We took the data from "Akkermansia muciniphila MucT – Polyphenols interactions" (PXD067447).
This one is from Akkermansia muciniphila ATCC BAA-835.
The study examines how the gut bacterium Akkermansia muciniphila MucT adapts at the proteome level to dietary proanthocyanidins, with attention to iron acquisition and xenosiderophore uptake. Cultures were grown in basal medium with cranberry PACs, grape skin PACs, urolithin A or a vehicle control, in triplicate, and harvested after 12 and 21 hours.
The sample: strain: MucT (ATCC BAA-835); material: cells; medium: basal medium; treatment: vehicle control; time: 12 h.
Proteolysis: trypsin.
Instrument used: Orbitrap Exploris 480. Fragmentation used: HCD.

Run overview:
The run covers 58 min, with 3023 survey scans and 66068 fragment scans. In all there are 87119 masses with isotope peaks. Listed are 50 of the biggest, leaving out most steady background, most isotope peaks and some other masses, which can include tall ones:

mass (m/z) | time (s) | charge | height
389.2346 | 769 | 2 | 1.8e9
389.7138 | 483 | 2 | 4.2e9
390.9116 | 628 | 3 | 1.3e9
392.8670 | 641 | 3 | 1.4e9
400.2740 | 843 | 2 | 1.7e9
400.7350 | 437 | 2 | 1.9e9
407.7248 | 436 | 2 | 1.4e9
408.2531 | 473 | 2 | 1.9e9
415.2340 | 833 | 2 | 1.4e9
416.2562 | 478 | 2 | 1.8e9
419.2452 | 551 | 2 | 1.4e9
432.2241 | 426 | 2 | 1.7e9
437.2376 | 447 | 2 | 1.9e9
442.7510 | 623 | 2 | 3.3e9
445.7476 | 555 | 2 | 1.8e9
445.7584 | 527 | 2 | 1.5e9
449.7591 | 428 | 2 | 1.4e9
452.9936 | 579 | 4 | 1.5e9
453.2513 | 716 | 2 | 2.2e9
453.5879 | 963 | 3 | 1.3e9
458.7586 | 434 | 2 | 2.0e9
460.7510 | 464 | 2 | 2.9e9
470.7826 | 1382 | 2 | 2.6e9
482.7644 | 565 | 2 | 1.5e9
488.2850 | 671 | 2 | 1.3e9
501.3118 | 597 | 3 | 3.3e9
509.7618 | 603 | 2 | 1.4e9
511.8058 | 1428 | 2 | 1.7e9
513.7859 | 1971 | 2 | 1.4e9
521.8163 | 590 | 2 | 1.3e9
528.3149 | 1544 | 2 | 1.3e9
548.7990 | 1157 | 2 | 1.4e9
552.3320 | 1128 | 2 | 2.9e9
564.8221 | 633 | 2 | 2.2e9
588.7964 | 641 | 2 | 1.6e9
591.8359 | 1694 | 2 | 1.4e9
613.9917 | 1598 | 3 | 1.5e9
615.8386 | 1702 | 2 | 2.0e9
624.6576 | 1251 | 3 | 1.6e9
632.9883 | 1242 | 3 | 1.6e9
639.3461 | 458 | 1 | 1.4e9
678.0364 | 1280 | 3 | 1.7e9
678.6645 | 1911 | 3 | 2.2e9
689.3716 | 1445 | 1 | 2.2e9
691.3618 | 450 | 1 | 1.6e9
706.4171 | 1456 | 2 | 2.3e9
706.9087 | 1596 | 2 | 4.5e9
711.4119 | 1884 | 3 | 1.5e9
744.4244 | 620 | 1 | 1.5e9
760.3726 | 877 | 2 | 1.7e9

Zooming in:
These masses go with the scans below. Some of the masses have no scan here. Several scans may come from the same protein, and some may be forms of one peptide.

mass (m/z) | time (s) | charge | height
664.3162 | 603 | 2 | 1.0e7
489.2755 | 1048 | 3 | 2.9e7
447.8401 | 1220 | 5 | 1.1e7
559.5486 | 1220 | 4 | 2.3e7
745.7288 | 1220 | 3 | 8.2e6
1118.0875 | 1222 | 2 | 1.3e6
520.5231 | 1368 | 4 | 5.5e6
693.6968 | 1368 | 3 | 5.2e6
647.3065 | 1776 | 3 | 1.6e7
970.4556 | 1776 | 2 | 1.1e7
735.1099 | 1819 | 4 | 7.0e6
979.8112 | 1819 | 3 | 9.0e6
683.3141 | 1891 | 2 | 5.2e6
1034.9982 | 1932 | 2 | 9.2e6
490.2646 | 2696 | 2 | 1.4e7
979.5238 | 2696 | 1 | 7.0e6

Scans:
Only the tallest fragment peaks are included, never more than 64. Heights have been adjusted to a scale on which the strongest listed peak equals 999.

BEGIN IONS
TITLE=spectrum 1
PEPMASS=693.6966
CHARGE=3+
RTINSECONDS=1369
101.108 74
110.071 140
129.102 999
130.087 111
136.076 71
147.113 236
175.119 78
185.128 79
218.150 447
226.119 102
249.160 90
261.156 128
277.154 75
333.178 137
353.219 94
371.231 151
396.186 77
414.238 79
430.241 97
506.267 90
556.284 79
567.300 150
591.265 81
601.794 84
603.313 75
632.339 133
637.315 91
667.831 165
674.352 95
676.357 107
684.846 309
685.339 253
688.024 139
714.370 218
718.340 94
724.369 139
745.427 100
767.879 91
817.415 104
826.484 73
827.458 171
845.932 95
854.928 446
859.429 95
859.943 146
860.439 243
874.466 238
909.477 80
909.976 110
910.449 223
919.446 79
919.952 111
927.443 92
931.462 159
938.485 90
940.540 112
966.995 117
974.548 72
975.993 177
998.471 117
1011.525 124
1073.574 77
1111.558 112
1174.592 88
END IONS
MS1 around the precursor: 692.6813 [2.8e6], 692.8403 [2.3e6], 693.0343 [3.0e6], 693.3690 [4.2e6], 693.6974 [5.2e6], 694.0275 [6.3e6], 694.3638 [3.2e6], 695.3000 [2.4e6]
Candidates, best first:
  KLEPQTHAYHEIWLDAK: 99%
Protein: Sulfite reductase (NADPH) (Amuc_1294, B2URN3)
Fragment annotation:
101.108: a(1)
110.071: imm. H
129.102: y(1)-H2O
130.087: y(1)-NH3
136.076: imm. Y
147.113: y(1)
218.150: y(2)
226.119: internal PQ
333.178: y(3)
353.219: b(3)-H2O
371.231: b(3)
506.267: y(8)++
603.313: b(10)++
632.339: y(5)
667.831: b(11)++
688.024: parent-NH3+++
724.369: b(12)++
745.427: y(6)
817.415: b(13)++
845.932: y(14)-H2O++
854.928: y(14)++
874.466: y(7)
910.449: y(15)-H2O++
919.446: y(15)++
919.952: y(15)++ 13C
931.462: b(15)++
966.995: b(16)++
975.993: y(16)++
1011.525: y(8)
1174.592: y(9)

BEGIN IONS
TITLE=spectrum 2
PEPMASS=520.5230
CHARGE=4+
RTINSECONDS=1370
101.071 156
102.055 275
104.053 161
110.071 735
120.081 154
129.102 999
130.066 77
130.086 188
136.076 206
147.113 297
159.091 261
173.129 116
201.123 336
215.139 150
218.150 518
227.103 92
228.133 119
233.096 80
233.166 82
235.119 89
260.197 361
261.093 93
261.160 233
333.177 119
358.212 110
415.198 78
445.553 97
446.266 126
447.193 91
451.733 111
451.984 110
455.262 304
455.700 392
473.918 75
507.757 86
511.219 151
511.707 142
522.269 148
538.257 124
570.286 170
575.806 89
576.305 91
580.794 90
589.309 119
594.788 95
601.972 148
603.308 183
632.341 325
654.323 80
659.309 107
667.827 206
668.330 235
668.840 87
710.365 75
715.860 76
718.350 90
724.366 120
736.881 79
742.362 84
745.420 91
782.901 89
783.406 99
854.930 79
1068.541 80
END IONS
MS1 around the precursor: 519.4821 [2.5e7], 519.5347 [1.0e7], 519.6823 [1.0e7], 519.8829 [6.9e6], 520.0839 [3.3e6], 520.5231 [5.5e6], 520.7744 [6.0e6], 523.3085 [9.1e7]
Same neutral mass as scan 1, at another charge and at about the same time. The peaks in common include that scan's b(11)++, b(12)++, y(1), y(2), y(3), y(5), y(6) and y(14)++.
Candidates, best first:
  KLEPQTHAYHEIWLDAK: 99%
Protein: Sulfite reductase (NADPH) (Amuc_1294, B2URN3)
Fragment annotation:
101.071: imm. Q
102.055: imm. E
110.071: imm. H
129.102: y(1)-H2O
130.086: y(1)-NH3
136.076: imm. Y
147.113: y(1)
159.091: imm. W
201.123: y(2)-NH3
218.150: y(2)
227.103: internal EP
333.177: y(3)
415.198: internal WLD
445.553: b(11)+++
446.266: y(4)
570.286: y(14)+++
594.788: b(10)-NH3++
603.308: b(10)++
632.341: y(5)
659.309: b(11)-NH3++
667.827: b(11)++
668.330: b(11)++ 13C
715.860: b(12)-NH3++
724.366: b(12)++
742.362: y(12)++
745.420: y(6)
854.930: y(14)++
1068.541: b(9)

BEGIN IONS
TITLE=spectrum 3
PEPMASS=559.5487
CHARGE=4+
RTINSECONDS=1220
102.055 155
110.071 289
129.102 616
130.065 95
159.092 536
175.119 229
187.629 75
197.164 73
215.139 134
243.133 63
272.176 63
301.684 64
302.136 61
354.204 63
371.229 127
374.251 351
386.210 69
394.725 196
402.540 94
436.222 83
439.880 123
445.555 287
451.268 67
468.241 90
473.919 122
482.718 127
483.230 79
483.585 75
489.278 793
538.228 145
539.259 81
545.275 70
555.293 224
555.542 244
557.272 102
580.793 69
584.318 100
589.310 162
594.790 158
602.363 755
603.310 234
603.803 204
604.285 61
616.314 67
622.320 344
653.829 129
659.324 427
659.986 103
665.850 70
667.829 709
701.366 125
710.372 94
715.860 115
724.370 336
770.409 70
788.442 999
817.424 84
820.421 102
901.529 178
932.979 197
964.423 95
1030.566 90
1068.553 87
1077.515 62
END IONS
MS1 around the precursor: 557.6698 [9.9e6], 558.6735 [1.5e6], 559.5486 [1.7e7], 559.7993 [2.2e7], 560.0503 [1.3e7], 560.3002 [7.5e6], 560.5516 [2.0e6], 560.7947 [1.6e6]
Against scan 1, the neutral mass is about 156.10 Da heavier. The peaks in common include that scan's b(3), b(10)++, b(11)++ and b(12)++. Moved by the same mass: that scan's y(2) to 374.251 (y(3) here), y(3) to 489.278 (y(4) here), y(5) to 788.442 (y(6) here), y(6) to 901.529 (y(7) here), y(7) to 1030.566 (y(8) here).
Candidates, best first:
  KLEPQTHAYHEIWLDAKR: 99%
Protein: Sulfite reductase (NADPH) (Amuc_1294, B2URN3)
Fragment annotation:
102.055: imm. E
110.071: imm. H
159.092: imm. W
175.119: y(1)
187.629: y(3)++
215.139: internal LE-CO
243.133: internal LE
301.684: y(5)++
354.204: b(3)-NH3
371.229: b(3)
374.251: y(3)
386.210: y(6)-NH3++
394.725: y(6)++
402.540: b(10)+++
445.555: b(11)+++
451.268: y(7)++
489.278: y(4)
545.275: b(13)+++
555.293: parent-NH3++++
555.542: parent-NH3++++ 13C
584.318: y(9)++
594.790: b(10)-NH3++
602.363: y(5)
603.310: b(10)++
622.320: y(15)+++
665.850: y(10)++
667.829: b(11)++
701.366: y(11)++
715.860: b(12)-NH3++
724.370: b(12)++
788.442: y(6)
820.421: y(13)++
901.529: y(7)
932.979: y(15)++
1030.566: y(8)
1068.553: b(9)

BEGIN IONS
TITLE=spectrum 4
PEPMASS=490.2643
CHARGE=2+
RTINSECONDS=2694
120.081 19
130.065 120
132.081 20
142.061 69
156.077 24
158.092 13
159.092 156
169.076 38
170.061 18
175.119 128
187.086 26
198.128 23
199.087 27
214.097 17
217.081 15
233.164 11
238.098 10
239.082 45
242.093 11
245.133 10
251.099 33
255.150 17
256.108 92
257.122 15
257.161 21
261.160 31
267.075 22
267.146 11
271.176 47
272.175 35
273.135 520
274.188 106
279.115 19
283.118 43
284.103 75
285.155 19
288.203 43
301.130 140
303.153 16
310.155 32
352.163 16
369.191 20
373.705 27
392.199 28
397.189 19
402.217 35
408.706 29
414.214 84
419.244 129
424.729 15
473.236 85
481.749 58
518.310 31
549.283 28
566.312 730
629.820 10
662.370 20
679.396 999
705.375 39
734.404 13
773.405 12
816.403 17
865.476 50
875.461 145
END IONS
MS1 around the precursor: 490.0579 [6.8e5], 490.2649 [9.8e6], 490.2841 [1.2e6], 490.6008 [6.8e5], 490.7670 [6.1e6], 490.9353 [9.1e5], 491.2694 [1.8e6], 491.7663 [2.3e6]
Candidates, best first:
  NWLFMLR: 99%
Protein: Sulfite reductase (NADPH) (Amuc_1294, B2URN3)
Fragment annotation:
120.081: imm. F
158.092: y(1)-NH3
159.092: imm. W
175.119: y(1)
233.164: internal LF-CO
245.133: internal ML
261.160: internal LF
271.176: y(2)-NH3
273.135: a(2)
279.115: internal FM
283.118: b(2)-H2O
284.103: b(2)-NH3
288.203: y(2)
301.130: b(2)
392.199: internal LFM
397.189: b(3)-NH3
402.217: y(3)-NH3
414.214: b(3)
419.244: y(3)
424.729: y(6)-NH3++
481.749: parent-NH3++
549.283: y(4)-NH3
566.312: y(4)
662.370: y(5)-NH3
679.396: y(5)
865.476: y(6)

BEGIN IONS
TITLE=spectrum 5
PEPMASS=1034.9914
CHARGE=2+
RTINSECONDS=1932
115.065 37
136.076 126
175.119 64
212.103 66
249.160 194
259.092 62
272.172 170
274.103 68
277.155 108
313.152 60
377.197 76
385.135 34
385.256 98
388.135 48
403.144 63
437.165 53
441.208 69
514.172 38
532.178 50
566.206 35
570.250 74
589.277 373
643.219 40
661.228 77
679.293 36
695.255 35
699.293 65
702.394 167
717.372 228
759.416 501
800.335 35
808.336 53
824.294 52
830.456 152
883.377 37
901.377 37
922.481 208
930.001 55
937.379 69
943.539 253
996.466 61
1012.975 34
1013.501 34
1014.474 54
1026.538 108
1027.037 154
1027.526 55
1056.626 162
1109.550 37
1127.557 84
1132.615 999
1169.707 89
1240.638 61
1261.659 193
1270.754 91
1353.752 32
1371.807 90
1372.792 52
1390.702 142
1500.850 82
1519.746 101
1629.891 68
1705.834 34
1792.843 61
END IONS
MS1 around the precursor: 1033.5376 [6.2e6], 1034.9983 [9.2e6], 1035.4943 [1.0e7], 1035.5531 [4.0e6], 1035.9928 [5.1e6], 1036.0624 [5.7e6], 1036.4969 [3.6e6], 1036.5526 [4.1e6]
Candidates, best first:
  IYSGEEEEPLYGPGYLPR: 90%
Protein: Sulfite reductase (NADPH) (Amuc_1294, B2URN3)
Fragment annotation:
136.076: imm. Y
175.119: y(1)
249.160: a(2)
259.092: internal EE
272.172: y(2)
274.103: internal SGE
277.155: b(2)
385.256: y(3)
388.135: internal EEE
403.144: internal SGEE
437.165: internal YSGE
679.293: b(6)
702.394: y(6)
759.416: y(7)
808.336: b(7)
922.481: y(8)
937.379: b(8)
1132.615: y(10)
1261.659: y(11)
1390.702: y(12)
1519.746: y(13)
1792.843: y(16)
Probable co-eluting peptide: PNTQEETTLILLKPDCVR, charge 2, m/z 1035.55; its peaks: b(2) 212.103, b(3) 313.152, y(3) 377.197, b(4) 441.208, b(5) 570.250, y(5) 589.277, b(6) 699.293, y(6) 717.372, y(7) 830.456, y(8) 943.539, b(9) 1014.474, y(9) 1056.626, b(10) 1127.557, y(10) 1169.707, b(11) 1240.638, y(11) 1270.754, y(12) 1371.807, y(13) 1500.850, y(14) 1629.891

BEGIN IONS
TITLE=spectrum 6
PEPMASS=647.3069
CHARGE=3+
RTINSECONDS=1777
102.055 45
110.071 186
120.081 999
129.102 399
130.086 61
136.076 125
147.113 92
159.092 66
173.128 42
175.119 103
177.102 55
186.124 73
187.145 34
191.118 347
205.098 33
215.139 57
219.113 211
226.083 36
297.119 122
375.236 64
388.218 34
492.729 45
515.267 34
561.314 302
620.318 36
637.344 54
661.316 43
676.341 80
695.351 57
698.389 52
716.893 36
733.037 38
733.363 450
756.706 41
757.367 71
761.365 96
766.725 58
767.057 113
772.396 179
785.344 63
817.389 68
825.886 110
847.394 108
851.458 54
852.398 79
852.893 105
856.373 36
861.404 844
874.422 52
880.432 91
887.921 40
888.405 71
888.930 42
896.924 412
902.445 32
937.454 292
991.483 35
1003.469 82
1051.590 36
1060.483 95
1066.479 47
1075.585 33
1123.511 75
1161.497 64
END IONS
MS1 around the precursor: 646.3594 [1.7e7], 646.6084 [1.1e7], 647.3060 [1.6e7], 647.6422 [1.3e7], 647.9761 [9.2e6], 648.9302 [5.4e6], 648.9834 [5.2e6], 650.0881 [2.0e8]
Candidates, best first:
  FAAERNQGEGFGDWSIR: 99%
Protein: Sulfite reductase (NADPH) (Amuc_1294, B2URN3)
Fragment annotation:
102.055: imm. E
120.081: imm. F
159.092: imm. W
175.119: y(1)
177.102: internal GF-CO
191.118: a(2)
205.098: internal GF
219.113: b(2)
375.236: y(3)
561.314: y(4)
676.341: y(5)
733.363: y(6)
761.365: y(13)++
817.389: b(7)
825.886: y(14)++
852.398: y(15)-H2O++
852.893: y(15)-NH3++
861.404: y(15)++
874.422: b(8)
880.432: y(7)
887.921: y(16)-H2O++
888.405: y(16)-NH3++
896.924: y(16)++
937.454: y(8)
1003.469: b(9)
1060.483: b(10)
1123.511: y(10)

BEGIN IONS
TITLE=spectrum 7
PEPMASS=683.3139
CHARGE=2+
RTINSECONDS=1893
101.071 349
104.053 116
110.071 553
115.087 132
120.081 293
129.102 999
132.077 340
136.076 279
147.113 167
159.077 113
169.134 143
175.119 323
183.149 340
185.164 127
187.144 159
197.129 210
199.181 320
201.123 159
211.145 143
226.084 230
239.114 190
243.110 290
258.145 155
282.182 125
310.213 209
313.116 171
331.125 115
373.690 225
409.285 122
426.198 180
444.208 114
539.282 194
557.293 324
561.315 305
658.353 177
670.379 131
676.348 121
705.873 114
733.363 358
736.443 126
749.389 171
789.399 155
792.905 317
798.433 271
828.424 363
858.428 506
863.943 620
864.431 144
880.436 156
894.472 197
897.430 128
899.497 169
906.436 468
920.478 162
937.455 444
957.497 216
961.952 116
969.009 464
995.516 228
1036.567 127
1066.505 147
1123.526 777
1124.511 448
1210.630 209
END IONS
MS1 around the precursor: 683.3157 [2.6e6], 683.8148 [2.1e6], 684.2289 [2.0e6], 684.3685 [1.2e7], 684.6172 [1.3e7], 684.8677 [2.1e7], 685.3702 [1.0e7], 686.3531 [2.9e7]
Compared with scan 6, the neutral mass is about 574.29 Da lighter. Recurring here: scan 6's y(1), y(4), y(5), y(6), y(7), y(8) and y(10). Shifted by that mass: that scan's b(7) to 243.110 (b(2) here).
Candidates, best first:
  NQGEGFGDWSIR: 99%
Protein: Sulfite reductase (NADPH) (Amuc_1294, B2URN3)
Fragment annotation:
101.071: imm. Q
120.081: imm. F
175.119: y(1)
226.084: b(2)-NH3
243.110: b(2)
561.315: y(4)
676.348: y(5)
733.363: y(6)
880.436: y(7)
937.455: y(8)
1066.505: y(9)
1123.526: y(10)

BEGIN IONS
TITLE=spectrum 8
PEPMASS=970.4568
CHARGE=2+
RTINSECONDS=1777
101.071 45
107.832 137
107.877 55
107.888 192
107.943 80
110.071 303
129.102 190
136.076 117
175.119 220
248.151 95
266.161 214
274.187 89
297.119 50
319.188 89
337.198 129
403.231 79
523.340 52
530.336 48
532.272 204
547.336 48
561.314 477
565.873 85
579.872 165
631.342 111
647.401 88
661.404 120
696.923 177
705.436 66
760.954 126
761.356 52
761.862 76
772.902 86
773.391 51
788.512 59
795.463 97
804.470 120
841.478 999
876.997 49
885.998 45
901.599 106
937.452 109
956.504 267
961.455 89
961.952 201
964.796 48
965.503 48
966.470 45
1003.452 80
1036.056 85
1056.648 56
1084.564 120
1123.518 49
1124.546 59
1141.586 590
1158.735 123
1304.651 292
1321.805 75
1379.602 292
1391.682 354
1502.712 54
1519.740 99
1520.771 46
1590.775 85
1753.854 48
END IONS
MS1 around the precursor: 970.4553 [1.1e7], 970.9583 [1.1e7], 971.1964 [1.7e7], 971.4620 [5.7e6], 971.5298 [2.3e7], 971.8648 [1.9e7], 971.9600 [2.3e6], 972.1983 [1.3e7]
Same neutral mass as scan 6, at another charge and at about the same time. The peaks in common include that scan's b(9), y(1), y(4), y(8), y(10) and y(13)++.
Candidates, best first:
  FAAERNQGEGFGDWSIR: 90%
Protein: Sulfite reductase (NADPH) (Amuc_1294, B2URN3)
Fragment annotation:
101.071: imm. Q
175.119: y(1)
561.314: y(4)
761.356: y(13)++
761.862: y(13)++ 13C
937.452: y(8)
961.455: parent-H2O++
961.952: parent-NH3++
1003.452: b(9)
1123.518: y(10)
1379.602: b(13)
Probable co-eluting peptide: HKAPIKLITGVYAQSYGQDPLVEEVR, charge 3, m/z 971.20; its peaks: b(2) 266.161, y(2) 274.187, b(3) 337.198, y(3) 403.231, y(4) 532.272, b(5) 547.336, y(5) 631.342, b(7) 788.512, y(7) 841.478, b(8) 901.599, y(8) 956.504, y(9) 1084.564, y(10) 1141.586, b(11) 1158.735, y(11) 1304.651, b(12) 1321.805, y(12) 1391.682, y(13) 1519.740, y(14) 1590.775

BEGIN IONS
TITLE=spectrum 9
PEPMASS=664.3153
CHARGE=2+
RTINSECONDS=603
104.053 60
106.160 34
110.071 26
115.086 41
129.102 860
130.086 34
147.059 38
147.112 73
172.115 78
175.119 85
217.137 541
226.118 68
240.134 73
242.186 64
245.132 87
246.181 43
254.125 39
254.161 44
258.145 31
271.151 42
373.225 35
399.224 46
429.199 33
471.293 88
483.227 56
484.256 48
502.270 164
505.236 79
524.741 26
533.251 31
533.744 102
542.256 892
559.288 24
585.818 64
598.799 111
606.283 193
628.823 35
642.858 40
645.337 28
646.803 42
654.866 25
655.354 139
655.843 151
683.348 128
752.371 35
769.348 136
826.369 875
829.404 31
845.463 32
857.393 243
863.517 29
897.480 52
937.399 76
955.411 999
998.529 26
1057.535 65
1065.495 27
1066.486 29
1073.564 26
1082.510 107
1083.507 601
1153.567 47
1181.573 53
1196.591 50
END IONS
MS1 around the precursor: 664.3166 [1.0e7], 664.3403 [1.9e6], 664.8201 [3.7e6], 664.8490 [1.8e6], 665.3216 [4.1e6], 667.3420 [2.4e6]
Candidates, best first:
  MIKEGYTSNER: 90%
Protein: Sulfite reductase (NADPH) (Amuc_1294, B2URN3)
Fragment annotation:
104.053: imm. M
175.119: y(1)
217.137: a(2)
240.134: internal KE-H2O
242.186: internal IK
245.132: b(2)
258.145: internal KE
373.225: b(3)
484.256: b(4)-H2O
502.270: b(4)
505.236: y(4)
533.251: y(9)-H2O++
533.744: y(9)-NH3++
542.256: y(9)++
559.288: b(5)
598.799: y(10)++
606.283: y(5)
769.348: y(6)
826.369: y(7)
937.399: y(8)-H2O
955.411: y(8)
1065.495: y(9)-H2O
1066.486: y(9)-NH3
1083.507: y(9)
1196.591: y(10)

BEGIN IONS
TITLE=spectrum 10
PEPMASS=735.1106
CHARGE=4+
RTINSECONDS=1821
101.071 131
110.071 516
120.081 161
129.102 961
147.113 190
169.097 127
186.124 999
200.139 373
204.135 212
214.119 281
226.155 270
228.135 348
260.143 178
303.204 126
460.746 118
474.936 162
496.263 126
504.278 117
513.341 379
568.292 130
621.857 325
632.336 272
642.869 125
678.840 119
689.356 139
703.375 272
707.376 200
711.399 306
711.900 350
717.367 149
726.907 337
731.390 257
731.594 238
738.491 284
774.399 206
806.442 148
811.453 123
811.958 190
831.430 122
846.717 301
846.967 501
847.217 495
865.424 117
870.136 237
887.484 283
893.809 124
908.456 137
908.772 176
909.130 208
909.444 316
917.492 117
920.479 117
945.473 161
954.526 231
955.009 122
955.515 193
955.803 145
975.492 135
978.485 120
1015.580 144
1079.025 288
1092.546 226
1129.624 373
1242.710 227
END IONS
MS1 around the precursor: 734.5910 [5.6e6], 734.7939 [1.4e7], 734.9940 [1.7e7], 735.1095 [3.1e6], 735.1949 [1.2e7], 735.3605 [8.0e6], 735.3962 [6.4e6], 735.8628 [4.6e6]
Candidates, best first:
  NVMVSLHPEDSGIHETVFNQAQELSR: 90%
Protein: Sulfite reductase (NADPH) (Amuc_1294, B2URN3)
Fragment annotation:
101.071: imm. Q
110.071: imm. H
120.081: imm. F
186.124: a(2)
214.119: b(2)
504.278: y(4)
632.336: y(5)
703.375: y(6)
831.430: y(7)
908.456: y(16)++
908.772: y(24)+++
945.473: y(8)
1079.025: y(19)++
1092.546: y(9)
Probable co-eluting peptide: GTLKGYSVNAASEGKDALGEVTVHVDFGQPKPIVGK, charge 5, m/z 734.59; its peaks: y(1) 147.113, y(2) 204.135, y(3) 303.204, y(5) 513.341, b(7) 707.376, y(7) 738.491, b(8) 806.442, b(9) 920.479

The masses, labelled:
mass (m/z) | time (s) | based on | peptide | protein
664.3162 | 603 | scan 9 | MIKEGYTSNER | Sulfite reductase (NADPH) (B2URN3)
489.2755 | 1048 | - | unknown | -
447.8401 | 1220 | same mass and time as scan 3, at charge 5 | KLEPQTHAYHEIWLDAKR | Sulfite reductase (NADPH) (B2URN3)
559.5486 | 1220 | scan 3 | KLEPQTHAYHEIWLDAKR | Sulfite reductase (NADPH) (B2URN3)
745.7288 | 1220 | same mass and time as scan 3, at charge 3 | KLEPQTHAYHEIWLDAKR | Sulfite reductase (NADPH) (B2URN3)
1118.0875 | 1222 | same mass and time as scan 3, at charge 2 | KLEPQTHAYHEIWLDAKR | Sulfite reductase (NADPH) (B2URN3)
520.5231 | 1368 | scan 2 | KLEPQTHAYHEIWLDAK | Sulfite reductase (NADPH) (B2URN3)
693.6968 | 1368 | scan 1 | KLEPQTHAYHEIWLDAK | Sulfite reductase (NADPH) (B2URN3)
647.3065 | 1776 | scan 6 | FAAERNQGEGFGDWSIR | Sulfite reductase (NADPH) (B2URN3)
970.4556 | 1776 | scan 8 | FAAERNQGEGFGDWSIR | Sulfite reductase (NADPH) (B2URN3)
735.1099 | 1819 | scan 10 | NVMVSLHPEDSGIHETVFNQAQELSR | Sulfite reductase (NADPH) (B2URN3)
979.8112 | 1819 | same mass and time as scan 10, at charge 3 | NVMVSLHPEDSGIHETVFNQAQELSR | Sulfite reductase (NADPH) (B2URN3)
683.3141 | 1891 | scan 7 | NQGEGFGDWSIR | Sulfite reductase (NADPH) (B2URN3)
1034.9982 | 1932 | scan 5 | IYSGEEEEPLYGPGYLPR | Sulfite reductase (NADPH) (B2URN3)
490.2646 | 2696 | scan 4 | NWLFMLR | Sulfite reductase (NADPH) (B2URN3)
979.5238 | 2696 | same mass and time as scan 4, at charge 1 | NWLFMLR | Sulfite reductase (NADPH) (B2URN3)

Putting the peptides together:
- Scans 1, 2, 3, 4, 5, 6, 7, 8, 9 and 10: 8 peptides of Sulfite reductase (NADPH) (Amuc_1294, B2URN3). These scans cover residues 1-11, 68-74, 144-205 and 523-539 of its 546 residues.